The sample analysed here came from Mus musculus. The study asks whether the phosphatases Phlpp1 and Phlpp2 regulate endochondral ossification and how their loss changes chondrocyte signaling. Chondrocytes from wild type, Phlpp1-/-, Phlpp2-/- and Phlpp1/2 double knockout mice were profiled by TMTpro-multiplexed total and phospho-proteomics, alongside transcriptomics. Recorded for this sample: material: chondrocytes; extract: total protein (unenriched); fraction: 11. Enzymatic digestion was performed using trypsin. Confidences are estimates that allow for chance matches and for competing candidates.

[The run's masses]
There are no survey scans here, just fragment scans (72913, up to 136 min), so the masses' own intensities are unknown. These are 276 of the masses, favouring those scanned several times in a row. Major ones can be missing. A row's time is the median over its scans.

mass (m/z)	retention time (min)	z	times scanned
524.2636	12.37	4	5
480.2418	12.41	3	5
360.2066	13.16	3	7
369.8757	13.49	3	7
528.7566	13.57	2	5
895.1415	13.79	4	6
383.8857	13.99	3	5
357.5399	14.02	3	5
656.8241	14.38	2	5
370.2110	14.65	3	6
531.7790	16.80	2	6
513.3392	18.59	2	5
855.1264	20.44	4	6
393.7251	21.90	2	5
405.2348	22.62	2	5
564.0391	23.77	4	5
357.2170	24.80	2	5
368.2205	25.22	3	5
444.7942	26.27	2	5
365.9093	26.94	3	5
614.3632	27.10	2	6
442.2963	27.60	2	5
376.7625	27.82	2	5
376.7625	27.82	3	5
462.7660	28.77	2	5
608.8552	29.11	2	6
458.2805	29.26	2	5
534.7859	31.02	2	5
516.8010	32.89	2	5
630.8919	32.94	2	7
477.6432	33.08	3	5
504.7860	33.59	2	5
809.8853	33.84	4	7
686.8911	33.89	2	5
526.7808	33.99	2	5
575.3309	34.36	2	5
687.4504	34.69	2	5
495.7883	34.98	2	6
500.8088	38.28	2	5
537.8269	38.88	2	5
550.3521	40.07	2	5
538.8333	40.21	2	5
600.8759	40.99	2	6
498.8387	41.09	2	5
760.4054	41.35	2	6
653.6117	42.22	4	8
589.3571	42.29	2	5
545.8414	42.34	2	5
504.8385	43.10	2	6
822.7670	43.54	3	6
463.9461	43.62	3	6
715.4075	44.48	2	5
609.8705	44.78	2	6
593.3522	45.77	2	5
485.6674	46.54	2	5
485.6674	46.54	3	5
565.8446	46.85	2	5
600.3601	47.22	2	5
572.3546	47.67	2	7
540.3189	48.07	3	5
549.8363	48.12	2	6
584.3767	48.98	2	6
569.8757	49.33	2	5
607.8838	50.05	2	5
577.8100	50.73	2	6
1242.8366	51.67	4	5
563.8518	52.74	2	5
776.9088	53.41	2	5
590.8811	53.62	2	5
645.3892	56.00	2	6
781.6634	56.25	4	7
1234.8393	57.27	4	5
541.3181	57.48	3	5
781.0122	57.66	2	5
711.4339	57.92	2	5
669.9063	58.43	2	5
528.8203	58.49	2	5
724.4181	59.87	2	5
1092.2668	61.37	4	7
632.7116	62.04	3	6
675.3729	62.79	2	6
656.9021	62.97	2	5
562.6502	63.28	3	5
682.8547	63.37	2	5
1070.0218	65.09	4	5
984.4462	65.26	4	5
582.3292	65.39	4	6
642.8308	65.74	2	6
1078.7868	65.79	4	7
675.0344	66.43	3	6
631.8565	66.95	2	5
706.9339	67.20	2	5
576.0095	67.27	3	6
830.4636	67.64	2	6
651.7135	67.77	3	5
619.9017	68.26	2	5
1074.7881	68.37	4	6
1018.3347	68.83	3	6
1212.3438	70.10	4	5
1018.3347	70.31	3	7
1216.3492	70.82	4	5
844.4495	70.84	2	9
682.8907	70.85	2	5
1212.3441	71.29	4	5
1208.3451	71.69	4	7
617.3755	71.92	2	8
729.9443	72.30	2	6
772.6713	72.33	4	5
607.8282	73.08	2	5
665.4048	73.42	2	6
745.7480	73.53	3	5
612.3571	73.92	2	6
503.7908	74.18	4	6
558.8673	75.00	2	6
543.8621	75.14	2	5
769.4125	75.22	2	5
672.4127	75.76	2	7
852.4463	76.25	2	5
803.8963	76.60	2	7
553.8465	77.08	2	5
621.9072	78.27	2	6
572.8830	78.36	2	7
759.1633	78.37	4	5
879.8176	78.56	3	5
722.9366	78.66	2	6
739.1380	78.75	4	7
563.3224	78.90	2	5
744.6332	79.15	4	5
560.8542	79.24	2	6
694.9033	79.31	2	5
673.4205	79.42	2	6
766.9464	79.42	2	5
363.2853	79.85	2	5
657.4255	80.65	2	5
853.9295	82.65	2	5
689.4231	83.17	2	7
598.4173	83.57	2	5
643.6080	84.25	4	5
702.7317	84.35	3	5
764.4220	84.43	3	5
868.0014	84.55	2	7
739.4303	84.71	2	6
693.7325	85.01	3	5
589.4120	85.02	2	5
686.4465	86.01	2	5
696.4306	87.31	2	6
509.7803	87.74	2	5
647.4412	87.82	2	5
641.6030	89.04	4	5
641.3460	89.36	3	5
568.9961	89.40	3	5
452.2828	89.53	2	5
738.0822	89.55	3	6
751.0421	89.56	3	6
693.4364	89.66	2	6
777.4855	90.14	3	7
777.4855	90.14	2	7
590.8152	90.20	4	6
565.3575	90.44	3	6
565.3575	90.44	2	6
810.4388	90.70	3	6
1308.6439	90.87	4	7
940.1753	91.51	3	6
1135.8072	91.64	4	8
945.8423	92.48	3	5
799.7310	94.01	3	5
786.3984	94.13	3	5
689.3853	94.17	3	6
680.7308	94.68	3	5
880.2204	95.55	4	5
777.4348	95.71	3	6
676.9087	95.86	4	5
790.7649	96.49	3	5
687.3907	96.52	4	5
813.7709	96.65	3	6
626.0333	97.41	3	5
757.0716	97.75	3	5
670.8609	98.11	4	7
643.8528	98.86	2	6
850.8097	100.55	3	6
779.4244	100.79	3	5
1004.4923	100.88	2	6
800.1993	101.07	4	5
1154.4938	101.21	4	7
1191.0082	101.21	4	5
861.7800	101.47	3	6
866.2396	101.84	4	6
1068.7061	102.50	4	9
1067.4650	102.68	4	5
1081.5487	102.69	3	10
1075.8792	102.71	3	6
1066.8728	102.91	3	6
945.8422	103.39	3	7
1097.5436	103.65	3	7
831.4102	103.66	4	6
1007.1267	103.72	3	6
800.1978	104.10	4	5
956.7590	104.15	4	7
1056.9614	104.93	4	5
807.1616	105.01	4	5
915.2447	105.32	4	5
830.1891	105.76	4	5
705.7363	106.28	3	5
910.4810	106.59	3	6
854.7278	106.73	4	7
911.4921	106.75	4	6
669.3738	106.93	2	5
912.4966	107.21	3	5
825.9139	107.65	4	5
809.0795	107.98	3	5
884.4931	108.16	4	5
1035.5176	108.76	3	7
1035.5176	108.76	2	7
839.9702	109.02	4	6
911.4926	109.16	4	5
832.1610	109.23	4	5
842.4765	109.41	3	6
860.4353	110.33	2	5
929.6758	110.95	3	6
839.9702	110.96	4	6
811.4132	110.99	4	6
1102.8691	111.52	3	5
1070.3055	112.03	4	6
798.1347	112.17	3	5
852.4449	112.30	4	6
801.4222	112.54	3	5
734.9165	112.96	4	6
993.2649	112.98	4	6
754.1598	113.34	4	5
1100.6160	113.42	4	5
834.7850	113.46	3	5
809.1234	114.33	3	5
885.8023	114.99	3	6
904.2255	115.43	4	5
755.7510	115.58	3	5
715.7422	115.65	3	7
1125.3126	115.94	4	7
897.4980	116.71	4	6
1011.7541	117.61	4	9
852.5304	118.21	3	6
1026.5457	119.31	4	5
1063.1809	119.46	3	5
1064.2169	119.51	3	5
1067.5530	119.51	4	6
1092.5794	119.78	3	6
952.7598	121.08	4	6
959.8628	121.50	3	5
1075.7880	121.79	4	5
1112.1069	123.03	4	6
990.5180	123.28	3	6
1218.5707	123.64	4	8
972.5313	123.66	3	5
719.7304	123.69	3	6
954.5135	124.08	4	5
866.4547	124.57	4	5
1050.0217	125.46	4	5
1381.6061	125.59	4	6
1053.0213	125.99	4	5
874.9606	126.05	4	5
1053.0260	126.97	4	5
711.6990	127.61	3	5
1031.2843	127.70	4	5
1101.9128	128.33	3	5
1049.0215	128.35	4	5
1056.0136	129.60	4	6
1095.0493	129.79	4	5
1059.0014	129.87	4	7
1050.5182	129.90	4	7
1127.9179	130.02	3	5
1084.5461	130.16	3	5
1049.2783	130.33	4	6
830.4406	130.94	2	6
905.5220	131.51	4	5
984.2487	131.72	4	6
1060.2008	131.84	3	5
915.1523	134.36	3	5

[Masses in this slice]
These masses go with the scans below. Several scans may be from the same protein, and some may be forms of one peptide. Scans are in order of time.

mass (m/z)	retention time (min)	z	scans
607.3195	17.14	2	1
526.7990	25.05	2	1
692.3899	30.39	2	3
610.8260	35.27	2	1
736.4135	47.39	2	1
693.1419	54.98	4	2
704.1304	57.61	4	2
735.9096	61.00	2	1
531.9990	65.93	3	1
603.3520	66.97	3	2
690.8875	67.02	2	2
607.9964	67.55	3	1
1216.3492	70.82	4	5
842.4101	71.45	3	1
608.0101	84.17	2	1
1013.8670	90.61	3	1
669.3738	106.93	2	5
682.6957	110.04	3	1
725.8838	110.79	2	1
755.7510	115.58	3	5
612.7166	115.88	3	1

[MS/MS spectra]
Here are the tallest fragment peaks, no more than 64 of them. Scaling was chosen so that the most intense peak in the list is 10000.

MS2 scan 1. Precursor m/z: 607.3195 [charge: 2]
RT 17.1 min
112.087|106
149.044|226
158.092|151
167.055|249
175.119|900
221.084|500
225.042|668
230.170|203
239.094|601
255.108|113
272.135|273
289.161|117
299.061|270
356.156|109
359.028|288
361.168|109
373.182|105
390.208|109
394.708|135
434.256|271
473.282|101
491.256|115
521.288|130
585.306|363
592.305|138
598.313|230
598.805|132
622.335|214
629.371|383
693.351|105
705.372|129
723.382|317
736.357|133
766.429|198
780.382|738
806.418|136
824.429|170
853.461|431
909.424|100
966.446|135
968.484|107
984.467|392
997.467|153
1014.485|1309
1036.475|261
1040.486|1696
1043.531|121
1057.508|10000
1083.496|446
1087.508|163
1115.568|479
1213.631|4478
Peak labels:
mz,ion
175.119,y1+
289.161,y2+
390.208,y3+
491.256,y4+
592.305,y5+
693.351,y6+
780.382,y7+
434.256,b1+
521.288,b2+
622.335,b3+
723.382,b4+
824.429,b5+
158.092,y1-NH3+
272.135,y2-NH3+
373.182,y3-NH3+
705.372,b4-H2O+
806.418,b5-H2O+
598.313,parent-H2O++
598.805,parent-NH3++
1213.631,parent+
112.087,imm. R-NH3
Candidates:
1) (tmtpro)-ESTTTTNR | firm, 99%

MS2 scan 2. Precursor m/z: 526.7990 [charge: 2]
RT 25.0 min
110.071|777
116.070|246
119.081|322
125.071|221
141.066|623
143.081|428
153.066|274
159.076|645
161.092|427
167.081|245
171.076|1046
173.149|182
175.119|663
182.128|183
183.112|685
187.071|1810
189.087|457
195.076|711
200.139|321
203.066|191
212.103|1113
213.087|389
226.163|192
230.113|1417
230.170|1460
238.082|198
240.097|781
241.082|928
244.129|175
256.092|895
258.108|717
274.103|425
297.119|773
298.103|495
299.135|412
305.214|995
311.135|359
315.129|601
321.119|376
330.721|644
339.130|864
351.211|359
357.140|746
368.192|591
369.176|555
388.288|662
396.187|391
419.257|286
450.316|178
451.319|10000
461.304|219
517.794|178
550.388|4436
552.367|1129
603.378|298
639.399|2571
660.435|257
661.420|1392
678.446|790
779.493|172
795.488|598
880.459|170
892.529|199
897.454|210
Peak labels:
mz,ion
451.319,y1+
552.367,y2+
639.399,y3+
795.488,y5+
258.108,b2+
315.129,b3+
240.097,b2-H2O+
241.082,b2-NH3+
297.119,b3-H2O+
298.103,b3-NH3+
396.187,b4-H2O+
230.113,a2+
517.794,parent-H2O++
159.076,int. EG-CO
161.092,int. ST-CO
171.076,int. ST-H2O
187.071,int. EG
189.087,int. ST
244.129,int. GVS
305.214,cleaved tag
Candidates:
1) QEGVSTK(tmtpro) | firm, 98%

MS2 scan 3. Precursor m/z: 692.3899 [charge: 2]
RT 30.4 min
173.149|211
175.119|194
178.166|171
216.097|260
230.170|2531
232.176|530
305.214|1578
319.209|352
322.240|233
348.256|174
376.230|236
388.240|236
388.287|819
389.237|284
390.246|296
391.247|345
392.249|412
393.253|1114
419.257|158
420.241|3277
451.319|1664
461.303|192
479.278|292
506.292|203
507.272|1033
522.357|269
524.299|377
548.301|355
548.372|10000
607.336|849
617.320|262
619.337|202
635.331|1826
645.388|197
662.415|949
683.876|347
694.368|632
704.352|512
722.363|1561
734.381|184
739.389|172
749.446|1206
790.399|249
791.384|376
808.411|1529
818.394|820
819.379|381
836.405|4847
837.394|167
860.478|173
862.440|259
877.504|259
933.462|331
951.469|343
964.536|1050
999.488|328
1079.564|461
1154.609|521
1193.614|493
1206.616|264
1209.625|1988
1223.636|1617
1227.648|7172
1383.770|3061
Peak labels:
mz,ion
451.319,y1+
548.372,y2+
662.415,y3+
749.446,y4+
877.504,y5+
964.536,y6+
420.241,b1+
507.272,b2+
635.331,b3+
722.363,b4+
836.405,b5+
933.462,b6+
645.388,y3-NH3+
860.478,y5-NH3+
617.320,b3-H2O+
704.352,b4-H2O+
818.394,b5-H2O+
819.379,b5-NH3+
392.249,a1+
479.278,a2+
607.336,a3+
694.368,a4+
808.411,a5+
683.876,parent-NH3++
1383.770,parent+
216.097,int. SQ
305.214,cleaved tag
Candidates:
1) (tmtpro)-DSQSNPK(tmtpro) | firm, 99%

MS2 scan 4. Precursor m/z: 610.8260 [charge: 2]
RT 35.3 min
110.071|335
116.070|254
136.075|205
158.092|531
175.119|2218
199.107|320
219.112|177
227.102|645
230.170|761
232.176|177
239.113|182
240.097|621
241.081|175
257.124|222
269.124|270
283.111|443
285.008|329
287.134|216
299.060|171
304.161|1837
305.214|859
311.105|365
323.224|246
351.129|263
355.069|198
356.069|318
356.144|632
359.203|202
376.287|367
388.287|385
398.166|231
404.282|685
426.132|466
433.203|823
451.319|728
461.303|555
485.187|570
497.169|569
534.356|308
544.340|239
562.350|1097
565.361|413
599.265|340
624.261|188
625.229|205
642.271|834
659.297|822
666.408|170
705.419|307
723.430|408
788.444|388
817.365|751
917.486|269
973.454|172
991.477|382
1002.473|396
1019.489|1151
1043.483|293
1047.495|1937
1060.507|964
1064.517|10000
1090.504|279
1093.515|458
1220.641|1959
Peak labels:
mz,ion
175.119,y1+
304.161,y2+
433.203,y3+
659.297,y5+
817.365,y7+
404.282,b1+
461.303,b2+
562.350,b3+
788.444,b5+
917.486,b6+
158.092,y1-NH3+
287.134,y2-NH3+
642.271,y5-NH3+
544.340,b3-H2O+
376.287,a1+
534.356,a3+
1220.641,parent+
356.144,int. PEE
485.187,int. PEEE
305.214,cleaved tag
Candidates:
1) (tmtpro)-VGTPEEER | firm, 99%

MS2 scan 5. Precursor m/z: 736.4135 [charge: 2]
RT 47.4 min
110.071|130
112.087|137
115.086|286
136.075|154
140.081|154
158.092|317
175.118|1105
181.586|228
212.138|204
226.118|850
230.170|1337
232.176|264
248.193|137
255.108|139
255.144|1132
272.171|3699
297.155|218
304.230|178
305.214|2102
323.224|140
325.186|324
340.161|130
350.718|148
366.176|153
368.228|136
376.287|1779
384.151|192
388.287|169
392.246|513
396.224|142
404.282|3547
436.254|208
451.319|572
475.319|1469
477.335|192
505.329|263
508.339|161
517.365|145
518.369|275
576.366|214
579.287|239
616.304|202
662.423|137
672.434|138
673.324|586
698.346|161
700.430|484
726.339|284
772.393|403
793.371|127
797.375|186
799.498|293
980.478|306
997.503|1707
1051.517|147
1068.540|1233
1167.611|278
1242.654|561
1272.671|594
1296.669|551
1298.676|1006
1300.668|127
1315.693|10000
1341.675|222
Peak labels:
mz,ion
175.118,y1+
272.171,y2+
616.304,y6+
673.324,y7+
772.393,y8+
997.503,y10+
1068.540,y11+
404.282,b1+
475.319,b2+
700.430,b4+
799.498,b5+
158.092,y1-NH3+
255.144,y2-NH3+
980.478,y10-NH3+
1051.517,y11-NH3+
376.287,a1+
672.434,a4+
226.118,int. PQ
297.155,int. APQ
325.186,int. PQV
396.224,int. APQV
112.087,imm. R-NH3
305.214,cleaved tag
Candidates:
1) (tmtpro)-VAPQVGGGTEPR | firm, 99%

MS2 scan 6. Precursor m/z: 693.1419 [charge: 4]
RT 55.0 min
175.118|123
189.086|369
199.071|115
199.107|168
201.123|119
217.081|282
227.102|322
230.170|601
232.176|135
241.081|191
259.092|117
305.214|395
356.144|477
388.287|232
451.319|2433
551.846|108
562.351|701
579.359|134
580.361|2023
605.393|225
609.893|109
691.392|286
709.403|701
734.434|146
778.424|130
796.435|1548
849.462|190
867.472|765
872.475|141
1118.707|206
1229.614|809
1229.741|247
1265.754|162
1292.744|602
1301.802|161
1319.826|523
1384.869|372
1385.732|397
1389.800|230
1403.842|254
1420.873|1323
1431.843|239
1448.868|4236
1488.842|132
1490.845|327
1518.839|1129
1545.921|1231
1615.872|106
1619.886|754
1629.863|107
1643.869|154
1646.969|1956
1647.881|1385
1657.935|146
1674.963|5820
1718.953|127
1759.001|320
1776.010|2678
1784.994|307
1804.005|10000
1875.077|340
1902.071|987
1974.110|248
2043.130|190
Peak labels:
mz,ion
451.319,y1+
580.361,y2+
709.403,y3+
796.435,y4+
867.472,y5+
609.893,b5++
1319.826,b6+
1448.868,b7+
1545.921,b8+
1674.963,b9+
1804.005,b10+
1974.110,b12+
562.351,y2-H2O+
691.392,y3-H2O+
778.424,y4-H2O+
849.462,y5-H2O+
551.846,b4-NH3++
1431.843,b7-NH3+
1657.935,b9-NH3+
2043.130,b13-H2O+
1420.873,a7+
1646.969,a9+
1776.010,a10+
189.086,int. SE-CO
199.071,int. SE-H2O
199.107,int. PE-CO
201.123,int. VT
217.081,int. SE
227.102,int. PE
241.081,int. EE-H2O
259.092,int. EE
356.144,int. EPE
305.214,cleaved tag
Candidates:
1) (tmtpro)-K(tmtpro)RPEVTEPEEVASEEK(tmtpro) | firm, 99%

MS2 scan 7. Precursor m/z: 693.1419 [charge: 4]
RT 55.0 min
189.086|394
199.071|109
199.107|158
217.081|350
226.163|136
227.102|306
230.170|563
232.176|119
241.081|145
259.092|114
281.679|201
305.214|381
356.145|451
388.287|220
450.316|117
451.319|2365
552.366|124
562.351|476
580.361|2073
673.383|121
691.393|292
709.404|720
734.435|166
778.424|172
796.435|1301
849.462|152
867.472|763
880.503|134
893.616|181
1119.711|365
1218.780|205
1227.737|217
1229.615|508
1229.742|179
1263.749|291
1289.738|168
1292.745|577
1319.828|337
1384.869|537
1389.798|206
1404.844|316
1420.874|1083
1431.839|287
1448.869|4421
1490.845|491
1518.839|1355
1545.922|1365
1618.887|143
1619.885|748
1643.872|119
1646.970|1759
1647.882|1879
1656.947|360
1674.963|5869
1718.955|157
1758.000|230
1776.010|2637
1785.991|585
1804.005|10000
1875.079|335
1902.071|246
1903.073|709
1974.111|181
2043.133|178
The same precursor as scan 6 and at about the same time. Shared peaks include that scan's b9+, b10+, b12+, y1+, y2+, y3+, y4+ and y5+.
Peak labels:
mz,ion
451.319,y1+
226.163,y1++
580.361,y2+
709.404,y3+
796.435,y4+
867.472,y5+
893.616,b2+
1119.711,b4+
1218.780,b5+
1319.828,b6+
1448.869,b7+
1545.922,b8+
1674.963,b9+
1804.005,b10+
1903.073,b11+
1974.111,b12+
562.351,y2-H2O+
281.679,y2-H2O++
691.393,y3-H2O+
778.424,y4-H2O+
849.462,y5-H2O+
1431.839,b7-NH3+
1656.947,b9-H2O+
1785.991,b10-H2O+
2043.133,b13-H2O+
1420.874,a7+
1646.970,a9+
1776.010,a10+
1875.079,a11+
189.086,int. SE-CO
199.071,int. SE-H2O
199.107,int. PE-CO
217.081,int. SE
227.102,int. PE
241.081,int. EE-H2O
259.092,int. EE
356.145,int. EPE
305.214,cleaved tag
Candidates:
1) (tmtpro)-K(tmtpro)RPEVTEPEEVASEEK(tmtpro) | firm, 99%

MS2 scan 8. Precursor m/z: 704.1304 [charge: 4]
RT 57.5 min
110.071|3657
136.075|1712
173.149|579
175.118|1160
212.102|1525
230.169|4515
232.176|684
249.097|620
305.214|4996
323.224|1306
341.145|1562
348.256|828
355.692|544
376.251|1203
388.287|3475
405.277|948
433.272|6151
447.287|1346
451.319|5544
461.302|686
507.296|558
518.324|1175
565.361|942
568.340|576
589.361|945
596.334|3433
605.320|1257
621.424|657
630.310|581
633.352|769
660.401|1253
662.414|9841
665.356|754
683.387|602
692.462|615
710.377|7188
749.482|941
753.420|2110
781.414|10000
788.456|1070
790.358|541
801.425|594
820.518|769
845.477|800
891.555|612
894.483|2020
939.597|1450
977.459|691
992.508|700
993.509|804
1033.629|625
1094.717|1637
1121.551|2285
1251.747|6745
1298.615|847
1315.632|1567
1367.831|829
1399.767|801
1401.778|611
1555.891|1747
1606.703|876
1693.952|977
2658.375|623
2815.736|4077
Peak labels:
mz,ion
451.319,y1+
565.361,y2+
662.414,y3+
1094.717,y4+
1367.831,y6+
1555.891,y8+
433.272,b1+
596.334,b2+
710.377,b3+
781.414,b4+
992.508,b6+
1121.551,b7+
1315.632,b9+
1606.703,b11+
1298.615,b9-NH3+
405.277,a1+
568.340,a2+
753.420,a4+
212.102,int. PN
341.145,int. PNE
110.071,imm. H
136.075,imm. Y
305.214,cleaved tag
993.509,b6+ 13C
Candidates:
1) (tmtpro)-QYNAPNEHGMC(cam)IK(tmtpro)PNK(tmtpro) | firm, 99%
Probable second peptide in the scan: (tmtpro)-AAAAAGAGLK(tmtpro), 2+, precursor 704.94. Ions: b2+ 447.287, b3+ 518.324, b4+ 589.361, y3+ 621.424, b5+ 660.401, y4+ 692.462, y5+ 749.482, b7+ 788.456, y6+ 820.518, b8+ 845.477, y7+ 891.555, y9+ 1033.629

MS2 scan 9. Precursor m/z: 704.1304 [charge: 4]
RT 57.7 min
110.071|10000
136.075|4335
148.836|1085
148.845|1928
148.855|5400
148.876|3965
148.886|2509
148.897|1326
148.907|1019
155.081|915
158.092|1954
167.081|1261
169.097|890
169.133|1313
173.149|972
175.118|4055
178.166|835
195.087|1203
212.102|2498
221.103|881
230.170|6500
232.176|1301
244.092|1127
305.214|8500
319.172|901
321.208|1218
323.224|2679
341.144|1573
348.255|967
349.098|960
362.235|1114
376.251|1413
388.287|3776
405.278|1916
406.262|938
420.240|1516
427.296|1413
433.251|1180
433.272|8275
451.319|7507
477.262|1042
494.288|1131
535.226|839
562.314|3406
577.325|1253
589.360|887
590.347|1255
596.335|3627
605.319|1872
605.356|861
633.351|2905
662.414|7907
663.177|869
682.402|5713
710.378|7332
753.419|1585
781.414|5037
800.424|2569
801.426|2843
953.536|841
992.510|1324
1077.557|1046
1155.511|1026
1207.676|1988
Same precursor as scan 8 and at about the same time. The peaks in common include scan 8's b1+, b2+, b3+, b4+, b6+, y1+ and y3+.
Peak labels:
mz,ion
451.319,y1+
662.414,y3+
433.272,b1+
596.335,b2+
710.378,b3+
781.414,b4+
992.510,b6+
405.278,a1+
753.419,a4+
341.144,int. PNE
349.098,int. GMC(cam)
535.226,int. PNEHG
110.071,imm. H
136.075,imm. Y
305.214,cleaved tag
Candidates:
1) (tmtpro)-QYNAPNEHGMC(cam)IK(tmtpro)PNK(tmtpro) | good, 90%

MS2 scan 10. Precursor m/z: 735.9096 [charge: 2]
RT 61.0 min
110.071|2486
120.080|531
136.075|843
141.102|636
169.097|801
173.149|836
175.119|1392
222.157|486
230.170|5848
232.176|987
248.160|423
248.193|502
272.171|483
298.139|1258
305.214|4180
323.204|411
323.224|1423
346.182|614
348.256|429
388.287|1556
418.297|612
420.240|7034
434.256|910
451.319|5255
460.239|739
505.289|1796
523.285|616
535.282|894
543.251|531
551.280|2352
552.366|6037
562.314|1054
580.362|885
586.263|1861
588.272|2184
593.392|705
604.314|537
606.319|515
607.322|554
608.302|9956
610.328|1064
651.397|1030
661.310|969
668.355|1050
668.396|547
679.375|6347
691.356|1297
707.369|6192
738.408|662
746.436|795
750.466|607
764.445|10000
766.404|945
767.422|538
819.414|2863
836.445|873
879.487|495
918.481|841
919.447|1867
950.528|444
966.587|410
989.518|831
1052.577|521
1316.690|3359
Peak labels:
mz,ion
451.319,y1+
552.366,y2+
764.445,y4+
420.240,b1+
551.280,b2+
608.302,b3+
707.369,b4+
919.447,b6+
746.436,y4-H2O+
523.285,a2+
679.375,a4+
305.214,cleaved tag
Candidates:
1) (tmtpro)-DMGVPDTK(tmtpro) | firm, 99%

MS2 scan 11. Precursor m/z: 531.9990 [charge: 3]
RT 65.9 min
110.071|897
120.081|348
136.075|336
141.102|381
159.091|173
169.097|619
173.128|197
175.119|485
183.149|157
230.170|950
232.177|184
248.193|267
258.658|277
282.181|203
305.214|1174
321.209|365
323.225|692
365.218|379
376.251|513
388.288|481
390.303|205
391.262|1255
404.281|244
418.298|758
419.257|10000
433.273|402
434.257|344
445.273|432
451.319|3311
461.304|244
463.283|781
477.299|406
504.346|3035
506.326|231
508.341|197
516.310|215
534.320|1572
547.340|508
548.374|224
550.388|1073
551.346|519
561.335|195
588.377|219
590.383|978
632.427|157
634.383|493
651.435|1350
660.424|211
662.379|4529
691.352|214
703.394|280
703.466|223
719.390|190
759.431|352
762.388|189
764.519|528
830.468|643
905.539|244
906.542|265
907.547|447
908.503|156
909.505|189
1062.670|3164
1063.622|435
Peak labels:
mz,ion
451.319,y1+
550.388,y2+
651.435,y3+
764.519,y4+
376.251,b1+
463.283,b2+
534.320,b3+
662.379,b4+
759.431,b5+
830.468,b6+
445.273,b2-H2O+
516.310,b3-H2O+
506.326,a3+
634.383,a4+
282.181,int. PAL
305.214,cleaved tag
Candidates:
1) (tmtpro)-ASAQPALTVK(tmtpro) | firm, 99%

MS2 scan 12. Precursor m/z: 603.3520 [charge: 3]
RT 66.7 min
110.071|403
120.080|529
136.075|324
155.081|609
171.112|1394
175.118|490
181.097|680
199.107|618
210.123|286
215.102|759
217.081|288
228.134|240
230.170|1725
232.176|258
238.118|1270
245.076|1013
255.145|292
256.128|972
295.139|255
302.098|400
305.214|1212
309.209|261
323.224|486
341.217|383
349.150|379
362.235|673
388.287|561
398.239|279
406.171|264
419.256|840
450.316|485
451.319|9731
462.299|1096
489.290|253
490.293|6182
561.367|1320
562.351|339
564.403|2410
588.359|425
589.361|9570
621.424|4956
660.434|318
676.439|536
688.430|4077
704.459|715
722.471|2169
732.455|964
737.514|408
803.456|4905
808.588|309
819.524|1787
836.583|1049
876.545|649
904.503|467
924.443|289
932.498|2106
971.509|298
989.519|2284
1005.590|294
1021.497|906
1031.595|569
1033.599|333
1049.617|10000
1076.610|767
Peak labels:
mz,ion
451.319,y1+
564.403,y2+
621.424,y3+
722.471,y4+
819.524,y5+
876.545,y6+
1005.590,y7+
362.235,b1+
419.256,b2+
490.293,b3+
589.361,b4+
688.430,b5+
803.456,b6+
932.498,b7+
989.519,b8+
704.459,y4-H2O+
971.509,b8-H2O+
462.299,a3+
561.367,a4+
660.434,a5+
904.503,a7+
155.081,int. GP
171.112,int. AV
181.097,int. PT-H2O
199.107,int. PT
215.102,int. VD
217.081,int. DE-CO
228.134,int. GAV
238.118,int. GPT-H2O
245.076,int. DE
256.128,int. GPT
302.098,int. DEG
305.214,cleaved tag
Candidates:
1) (tmtpro)-GGAVVDEGPTGIK(tmtpro) | firm, 99%

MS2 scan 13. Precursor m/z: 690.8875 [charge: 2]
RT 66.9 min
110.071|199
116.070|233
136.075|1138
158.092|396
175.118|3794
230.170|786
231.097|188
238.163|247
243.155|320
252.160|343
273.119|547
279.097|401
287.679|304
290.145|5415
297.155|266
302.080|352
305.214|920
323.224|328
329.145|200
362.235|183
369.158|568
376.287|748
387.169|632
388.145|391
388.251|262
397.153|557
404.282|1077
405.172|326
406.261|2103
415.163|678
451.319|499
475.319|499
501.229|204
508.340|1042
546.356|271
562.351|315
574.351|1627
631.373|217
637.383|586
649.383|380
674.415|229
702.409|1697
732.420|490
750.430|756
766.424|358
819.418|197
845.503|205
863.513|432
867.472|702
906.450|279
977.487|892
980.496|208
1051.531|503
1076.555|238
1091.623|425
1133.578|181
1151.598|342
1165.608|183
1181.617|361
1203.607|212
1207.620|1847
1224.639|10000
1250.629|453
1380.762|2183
Peak labels:
mz,ion
175.118,y1+
290.145,y2+
405.172,y3+
819.418,y7+
906.450,y8+
977.487,y9+
404.282,b1+
475.319,b2+
562.351,b3+
649.383,b4+
750.430,b5+
863.513,b6+
1091.623,b8+
158.092,y1-NH3+
273.119,y2-NH3+
388.145,y3-NH3+
501.229,y4-NH3+
631.373,b4-H2O+
732.420,b5-H2O+
845.503,b6-H2O+
376.287,a1+
1380.762,parent+
305.214,cleaved tag
Candidates:
1) (tmtpro)-VASSTLLDDR | firm, 99%

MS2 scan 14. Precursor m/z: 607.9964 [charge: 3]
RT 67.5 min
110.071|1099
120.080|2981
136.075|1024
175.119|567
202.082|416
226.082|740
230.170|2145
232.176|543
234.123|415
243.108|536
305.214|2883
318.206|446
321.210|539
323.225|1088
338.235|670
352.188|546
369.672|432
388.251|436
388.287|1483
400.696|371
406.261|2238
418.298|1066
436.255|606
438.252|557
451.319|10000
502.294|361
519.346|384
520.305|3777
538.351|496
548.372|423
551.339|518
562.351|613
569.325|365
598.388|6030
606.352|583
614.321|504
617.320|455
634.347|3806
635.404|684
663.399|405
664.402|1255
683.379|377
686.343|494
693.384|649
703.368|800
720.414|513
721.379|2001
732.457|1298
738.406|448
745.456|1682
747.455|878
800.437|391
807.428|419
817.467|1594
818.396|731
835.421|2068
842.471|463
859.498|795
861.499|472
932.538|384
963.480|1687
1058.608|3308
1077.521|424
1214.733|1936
Peak labels:
mz,ion
451.319,y1+
598.388,y2+
745.456,y3+
859.498,y4+
406.261,b1+
520.305,b2+
634.347,b3+
721.379,b4+
835.421,b5+
963.480,b6+
1077.521,b7+
842.471,y4-NH3+
502.294,b2-H2O+
617.320,b3-NH3+
703.368,b4-H2O+
818.396,b5-NH3+
606.352,a3+
693.384,a4+
807.428,a5+
202.082,int. NS
243.108,int. NQ
120.080,imm. F
305.214,cleaved tag
Candidates:
1) (tmtpro)-TNNSNQNFFK(tmtpro) | firm, 99%

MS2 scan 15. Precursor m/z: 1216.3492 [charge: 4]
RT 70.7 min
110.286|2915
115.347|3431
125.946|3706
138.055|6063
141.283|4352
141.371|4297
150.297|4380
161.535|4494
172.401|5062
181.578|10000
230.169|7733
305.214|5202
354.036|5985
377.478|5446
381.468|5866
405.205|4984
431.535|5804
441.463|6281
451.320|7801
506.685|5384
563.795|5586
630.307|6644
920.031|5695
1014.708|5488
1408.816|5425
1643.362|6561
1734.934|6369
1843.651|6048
Peak labels: nothing assigned
Candidates: unidentified

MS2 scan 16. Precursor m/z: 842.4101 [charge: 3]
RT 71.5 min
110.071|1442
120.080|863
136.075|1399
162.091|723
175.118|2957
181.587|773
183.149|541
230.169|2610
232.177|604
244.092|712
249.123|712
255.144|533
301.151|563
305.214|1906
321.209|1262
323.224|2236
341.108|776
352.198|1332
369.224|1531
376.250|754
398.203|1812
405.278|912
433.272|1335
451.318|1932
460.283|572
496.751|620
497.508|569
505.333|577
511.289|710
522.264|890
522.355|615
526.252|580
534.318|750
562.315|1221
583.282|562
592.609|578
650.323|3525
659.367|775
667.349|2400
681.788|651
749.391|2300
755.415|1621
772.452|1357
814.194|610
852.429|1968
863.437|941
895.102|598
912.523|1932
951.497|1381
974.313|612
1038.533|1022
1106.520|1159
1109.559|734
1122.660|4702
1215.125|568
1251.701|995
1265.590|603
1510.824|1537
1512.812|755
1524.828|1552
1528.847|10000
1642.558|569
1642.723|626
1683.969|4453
Peak labels:
mz,ion
175.118,y1+
369.224,y3+
667.349,y6+
852.429,y8+
951.497,y9+
1038.533,y10+
1109.559,y11+
522.264,b2+
650.323,b3+
749.391,b4+
863.437,b5+
1106.520,b7+
255.144,y2-NH3+
352.198,y3-NH3+
301.151,int. SVN
120.080,imm. F
136.075,imm. Y
305.214,cleaved tag
Candidates:
1) (tmtpro)-GC(cam)QVNQDYFASVNAPSNPPR | firm, 99%

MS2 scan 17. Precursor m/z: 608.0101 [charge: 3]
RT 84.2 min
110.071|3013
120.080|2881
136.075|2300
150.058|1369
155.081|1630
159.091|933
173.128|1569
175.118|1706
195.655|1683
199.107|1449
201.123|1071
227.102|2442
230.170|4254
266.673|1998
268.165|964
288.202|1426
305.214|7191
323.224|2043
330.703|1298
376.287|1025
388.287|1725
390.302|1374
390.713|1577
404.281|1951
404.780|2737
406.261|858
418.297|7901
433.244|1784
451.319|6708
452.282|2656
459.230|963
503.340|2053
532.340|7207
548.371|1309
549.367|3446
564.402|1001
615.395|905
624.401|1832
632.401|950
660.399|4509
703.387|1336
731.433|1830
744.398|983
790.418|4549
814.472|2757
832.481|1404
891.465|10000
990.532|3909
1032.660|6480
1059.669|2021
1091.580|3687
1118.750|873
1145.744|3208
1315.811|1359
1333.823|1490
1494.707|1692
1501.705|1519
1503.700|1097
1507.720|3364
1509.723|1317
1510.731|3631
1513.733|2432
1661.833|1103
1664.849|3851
Peak labels:
mz,ion
433.244,y4+
703.387,y6+
790.418,y7+
891.465,y8+
990.532,y9+
1091.580,y10+
418.297,b1+
532.340,b2+
660.399,b3+
731.433,b4+
832.481,b5+
814.472,b5-H2O+
390.302,a1+
632.401,a3+
268.165,int. PGL
459.230,int. TSNR
120.080,imm. F
305.214,cleaved tag
Candidates:
1) (tmtpro)-LNQATVTSNRPGLF | firm, 99%

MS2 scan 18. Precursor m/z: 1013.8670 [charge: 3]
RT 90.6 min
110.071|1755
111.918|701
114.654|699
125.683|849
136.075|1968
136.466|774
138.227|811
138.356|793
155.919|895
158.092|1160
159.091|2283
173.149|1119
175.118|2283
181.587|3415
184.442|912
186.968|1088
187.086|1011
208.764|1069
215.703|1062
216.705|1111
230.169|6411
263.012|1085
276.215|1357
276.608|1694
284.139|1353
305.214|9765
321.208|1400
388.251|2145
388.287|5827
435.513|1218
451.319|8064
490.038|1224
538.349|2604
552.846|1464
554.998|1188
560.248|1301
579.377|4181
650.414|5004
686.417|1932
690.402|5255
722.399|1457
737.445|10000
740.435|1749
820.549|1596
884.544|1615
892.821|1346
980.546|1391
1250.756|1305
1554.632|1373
Peak labels:
mz,ion
451.319,y1+
579.377,y2+
650.414,y3+
737.445,y4+
980.546,y6+
884.544,b2+
722.399,b6++
820.549,b2-CH4SO+
1250.756,b5-CH4SO+
560.248,int. PWFE
159.091,imm. W
305.214,cleaved tag
Candidates:
1) (tmtpro)-M(ox)K(tmtpro)PWFEVGEENSGWSAQK(tmtpro) selected as M+1 | good, 85%

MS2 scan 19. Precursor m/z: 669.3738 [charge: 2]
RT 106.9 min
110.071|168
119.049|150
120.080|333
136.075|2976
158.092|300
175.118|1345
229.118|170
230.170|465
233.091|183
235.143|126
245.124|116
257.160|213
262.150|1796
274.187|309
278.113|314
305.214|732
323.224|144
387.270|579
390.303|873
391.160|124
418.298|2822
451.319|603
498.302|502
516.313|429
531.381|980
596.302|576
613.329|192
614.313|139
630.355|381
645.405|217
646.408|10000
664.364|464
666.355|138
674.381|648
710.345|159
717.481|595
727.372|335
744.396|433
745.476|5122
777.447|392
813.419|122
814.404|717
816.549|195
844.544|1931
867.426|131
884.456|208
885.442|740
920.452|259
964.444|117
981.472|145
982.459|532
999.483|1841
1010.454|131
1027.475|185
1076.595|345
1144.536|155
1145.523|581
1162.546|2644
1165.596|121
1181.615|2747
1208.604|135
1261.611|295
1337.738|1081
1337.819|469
Peak labels:
mz,ion
175.118,y1+
262.150,y2+
674.381,y6+
920.452,y8+
418.298,b1+
664.364,b3+
777.447,b4+
1076.595,b7+
158.092,y1-NH3+
245.124,y2-NH3+
390.303,a1+
1337.738,parent+
305.214,cleaved tag
Candidates:
1) (tmtpro)-LMDLLADSR | firm, 99%

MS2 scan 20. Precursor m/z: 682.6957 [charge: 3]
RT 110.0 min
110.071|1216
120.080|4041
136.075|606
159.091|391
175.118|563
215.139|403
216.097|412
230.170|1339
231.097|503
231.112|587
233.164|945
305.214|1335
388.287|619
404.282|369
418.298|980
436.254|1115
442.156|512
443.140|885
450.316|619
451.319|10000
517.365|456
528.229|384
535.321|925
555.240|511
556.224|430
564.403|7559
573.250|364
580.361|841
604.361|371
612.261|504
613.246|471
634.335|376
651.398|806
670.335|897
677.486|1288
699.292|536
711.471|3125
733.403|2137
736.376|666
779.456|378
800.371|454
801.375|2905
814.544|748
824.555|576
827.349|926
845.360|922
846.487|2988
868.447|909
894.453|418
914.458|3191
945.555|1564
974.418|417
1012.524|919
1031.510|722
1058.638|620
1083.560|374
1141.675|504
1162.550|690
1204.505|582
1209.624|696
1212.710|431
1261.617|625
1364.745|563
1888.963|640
Peak labels:
mz,ion
451.319,y1+
564.403,y2+
711.471,y3+
824.555,y4+
216.097,b2+
573.250,b5+
845.360,b8+
442.156,b4-H2O+
443.140,b4-NH3+
555.240,b5-H2O+
556.224,b5-NH3+
612.261,b6-H2O+
613.246,b6-NH3+
699.292,b7-H2O+
827.349,b8-H2O+
974.418,b9-H2O+
1204.505,b11-H2O+
231.097,int. TE
120.080,imm. F
305.214,cleaved tag
Candidates:
1) QSEDLGSQFTEIFIK(tmtpro) | firm, 99%

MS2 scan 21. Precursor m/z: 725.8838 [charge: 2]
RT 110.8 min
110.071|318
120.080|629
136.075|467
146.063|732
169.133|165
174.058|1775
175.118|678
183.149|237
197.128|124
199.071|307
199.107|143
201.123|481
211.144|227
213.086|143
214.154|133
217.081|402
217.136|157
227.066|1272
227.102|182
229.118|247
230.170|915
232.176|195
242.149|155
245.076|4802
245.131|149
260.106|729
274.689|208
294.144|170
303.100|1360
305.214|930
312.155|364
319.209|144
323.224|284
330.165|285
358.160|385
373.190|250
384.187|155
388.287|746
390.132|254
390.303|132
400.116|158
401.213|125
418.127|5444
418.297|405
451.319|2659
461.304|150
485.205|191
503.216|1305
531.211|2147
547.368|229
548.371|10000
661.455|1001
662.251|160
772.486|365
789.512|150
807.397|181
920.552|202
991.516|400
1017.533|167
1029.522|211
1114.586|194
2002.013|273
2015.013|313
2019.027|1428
Peak labels:
mz,ion
451.319,y1+
548.371,y2+
661.455,y3+
789.512,y4+
920.552,y5+
174.058,b1+
303.100,b2+
418.127,b3+
531.211,b4+
662.251,b5+
772.486,y4-NH3+
400.116,b3-H2O+
146.063,a1+
390.132,a3+
503.216,a4+
183.149,int. LP-CO
201.123,int. DI-CO
211.144,int. LP
214.154,int. QL-CO
217.081,int. ED-CO
217.136,int. IM-CO
227.066,int. ED-H2O
229.118,int. DI
242.149,int. QL
245.076,int. ED
245.131,int. IM
260.106,int. MQ
358.160,int. EDI
373.190,int. IMQ
305.214,cleaved tag
Candidates:
1) (ac)-MEDIMQLPK(tmtpro) | firm, 99%

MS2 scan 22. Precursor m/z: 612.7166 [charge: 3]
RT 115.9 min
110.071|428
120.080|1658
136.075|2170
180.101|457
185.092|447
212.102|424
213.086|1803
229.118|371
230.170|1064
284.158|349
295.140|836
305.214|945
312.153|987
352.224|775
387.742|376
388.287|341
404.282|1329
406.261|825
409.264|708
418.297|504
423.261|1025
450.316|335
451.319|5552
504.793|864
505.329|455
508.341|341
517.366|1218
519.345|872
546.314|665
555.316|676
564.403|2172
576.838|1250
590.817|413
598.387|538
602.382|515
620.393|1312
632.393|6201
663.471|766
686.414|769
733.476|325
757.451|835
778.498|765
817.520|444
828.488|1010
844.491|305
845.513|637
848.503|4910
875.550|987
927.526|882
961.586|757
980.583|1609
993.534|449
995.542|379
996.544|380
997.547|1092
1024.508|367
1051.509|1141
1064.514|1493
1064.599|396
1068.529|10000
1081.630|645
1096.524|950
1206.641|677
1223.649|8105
Peak labels:
mz,ion
451.319,y1+
564.403,y2+
663.471,y3+
778.498,y4+
875.550,y5+
406.261,b1+
519.345,b2+
620.393,b3+
733.476,b4+
848.503,b5+
961.586,b6+
602.382,b3-H2O+
312.153,int. PDV
305.214,cleaved tag
Candidates:
1) (tmtpro)-TITIDIPDVLK(tmtpro) | firm, 99%

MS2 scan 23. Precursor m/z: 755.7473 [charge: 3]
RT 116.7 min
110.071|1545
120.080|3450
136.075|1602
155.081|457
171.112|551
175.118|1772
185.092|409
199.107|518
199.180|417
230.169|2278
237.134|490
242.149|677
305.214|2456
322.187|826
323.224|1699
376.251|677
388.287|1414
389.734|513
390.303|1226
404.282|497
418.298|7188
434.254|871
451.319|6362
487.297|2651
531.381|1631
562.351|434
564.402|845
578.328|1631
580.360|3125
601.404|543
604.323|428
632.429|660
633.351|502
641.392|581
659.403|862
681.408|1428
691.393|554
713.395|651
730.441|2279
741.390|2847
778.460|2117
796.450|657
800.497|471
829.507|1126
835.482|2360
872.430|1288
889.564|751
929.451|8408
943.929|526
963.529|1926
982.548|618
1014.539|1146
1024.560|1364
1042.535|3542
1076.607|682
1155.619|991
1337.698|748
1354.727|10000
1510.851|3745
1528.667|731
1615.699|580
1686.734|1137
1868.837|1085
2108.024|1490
Peak labels:
mz,ion
451.319,y1+
580.360,y2+
681.408,y3+
778.460,y4+
389.734,y4++
835.482,y5+
982.548,y6+
418.298,b1+
578.328,b2+
741.390,b3+
872.430,b4+
929.451,b5+
1042.535,b6+
1155.619,b7+
562.351,y2-H2O+
390.303,a1+
713.395,a3+
1014.539,a6+
155.081,int. GP
171.112,int. GL
199.107,int. PT
242.149,int. LQ
120.080,imm. F
136.075,imm. Y
305.214,cleaved tag
Candidates:
1) (tmtpro)-LC(cam)YMGLLQFGPTEK(tmtpro) | firm, 99%

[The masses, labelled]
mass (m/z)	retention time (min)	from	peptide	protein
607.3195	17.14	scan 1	(tmtpro)-ESTTTTNR	Msl3
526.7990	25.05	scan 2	QEGVSTK(tmtpro)	Gtf3c1
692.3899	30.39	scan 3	(tmtpro)-DSQSNPK(tmtpro)	Grb10
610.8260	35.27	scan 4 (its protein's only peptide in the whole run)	(tmtpro)-VGTPEEER	Atpsckmt (rests on one peptide)
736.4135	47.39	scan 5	(tmtpro)-VAPQVGGGTEPR	Slc16a3
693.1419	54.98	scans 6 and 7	(tmtpro)-K(tmtpro)RPEVTEPEEVASEEK(tmtpro)	Slc16a3
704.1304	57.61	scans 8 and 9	(tmtpro)-QYNAPNEHGMC(cam)IK(tmtpro)PNK(tmtpro)	Grb10
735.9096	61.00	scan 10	(tmtpro)-DMGVPDTK(tmtpro)	Slc16a3
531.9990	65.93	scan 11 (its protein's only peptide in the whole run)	(tmtpro)-ASAQPALTVK(tmtpro)	Uncharacterized protein C19orf47 homolog (Q8R3Y5) (rests on one peptide)
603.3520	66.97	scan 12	(tmtpro)-GGAVVDEGPTGIK(tmtpro)	Slc16a3
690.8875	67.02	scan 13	(tmtpro)-VASSTLLDDR	Uso1
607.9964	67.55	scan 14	(tmtpro)-TNNSNQNFFK(tmtpro)	Uso1
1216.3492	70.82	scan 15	unknown	-
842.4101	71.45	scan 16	(tmtpro)-GC(cam)QVNQDYFASVNAPSNPPR	Uso1
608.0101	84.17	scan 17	(tmtpro)-LNQATVTSNRPGLF	Mtco2
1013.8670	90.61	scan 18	(tmtpro)-M(ox)K(tmtpro)PWFEVGEENSGWSAQK(tmtpro) selected as M+1	Uso1
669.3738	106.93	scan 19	(tmtpro)-LMDLLADSR	Uso1
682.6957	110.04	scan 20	QSEDLGSQFTEIFIK(tmtpro)	Uso1
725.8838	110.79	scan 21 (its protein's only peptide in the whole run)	(ac)-MEDIMQLPK(tmtpro)	Rpa3 (rests on one peptide)
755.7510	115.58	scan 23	(tmtpro)-LC(cam)YMGLLQFGPTEK(tmtpro)	Gtf3c1
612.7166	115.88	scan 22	(tmtpro)-TITIDIPDVLK(tmtpro)	Msl3

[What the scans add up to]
- Scans 1 and 22: 2 peptides of MSL complex subunit 3 (Msl3, Q9WVG9). These scans cover residues 175-185 and 300-307 of its 525 residues.
- Scans 2 and 23: 2 peptides of General transcription factor 3C polypeptide 1 (Gtf3c1, Q8K284). These scans cover residues 647-653 and 968-981 of its 2101 residues.
- Scans 3, 8 and 9: 2 peptides of Growth factor receptor-bound protein 10 (Grb10, Q60760). These scans cover residues 381-396 and 548-554 of its 621 residues.
- Scans 5, 6, 7, 10 and 12: 4 peptides of Monocarboxylate transporter 4 (Slc16a3, P57787). These scans cover residues 2-14, 201-212, 259-266 and 418-433 of its 470 residues.
- Scans 13, 14, 16, 18, 19 and 20: 6 peptides of General vesicular transport factor p115 (Uso1, Q9Z1Z0). These scans cover residues 30-39, 105-119, 171-179, 242-251, 259-276 and 343-362 of its 959 residues.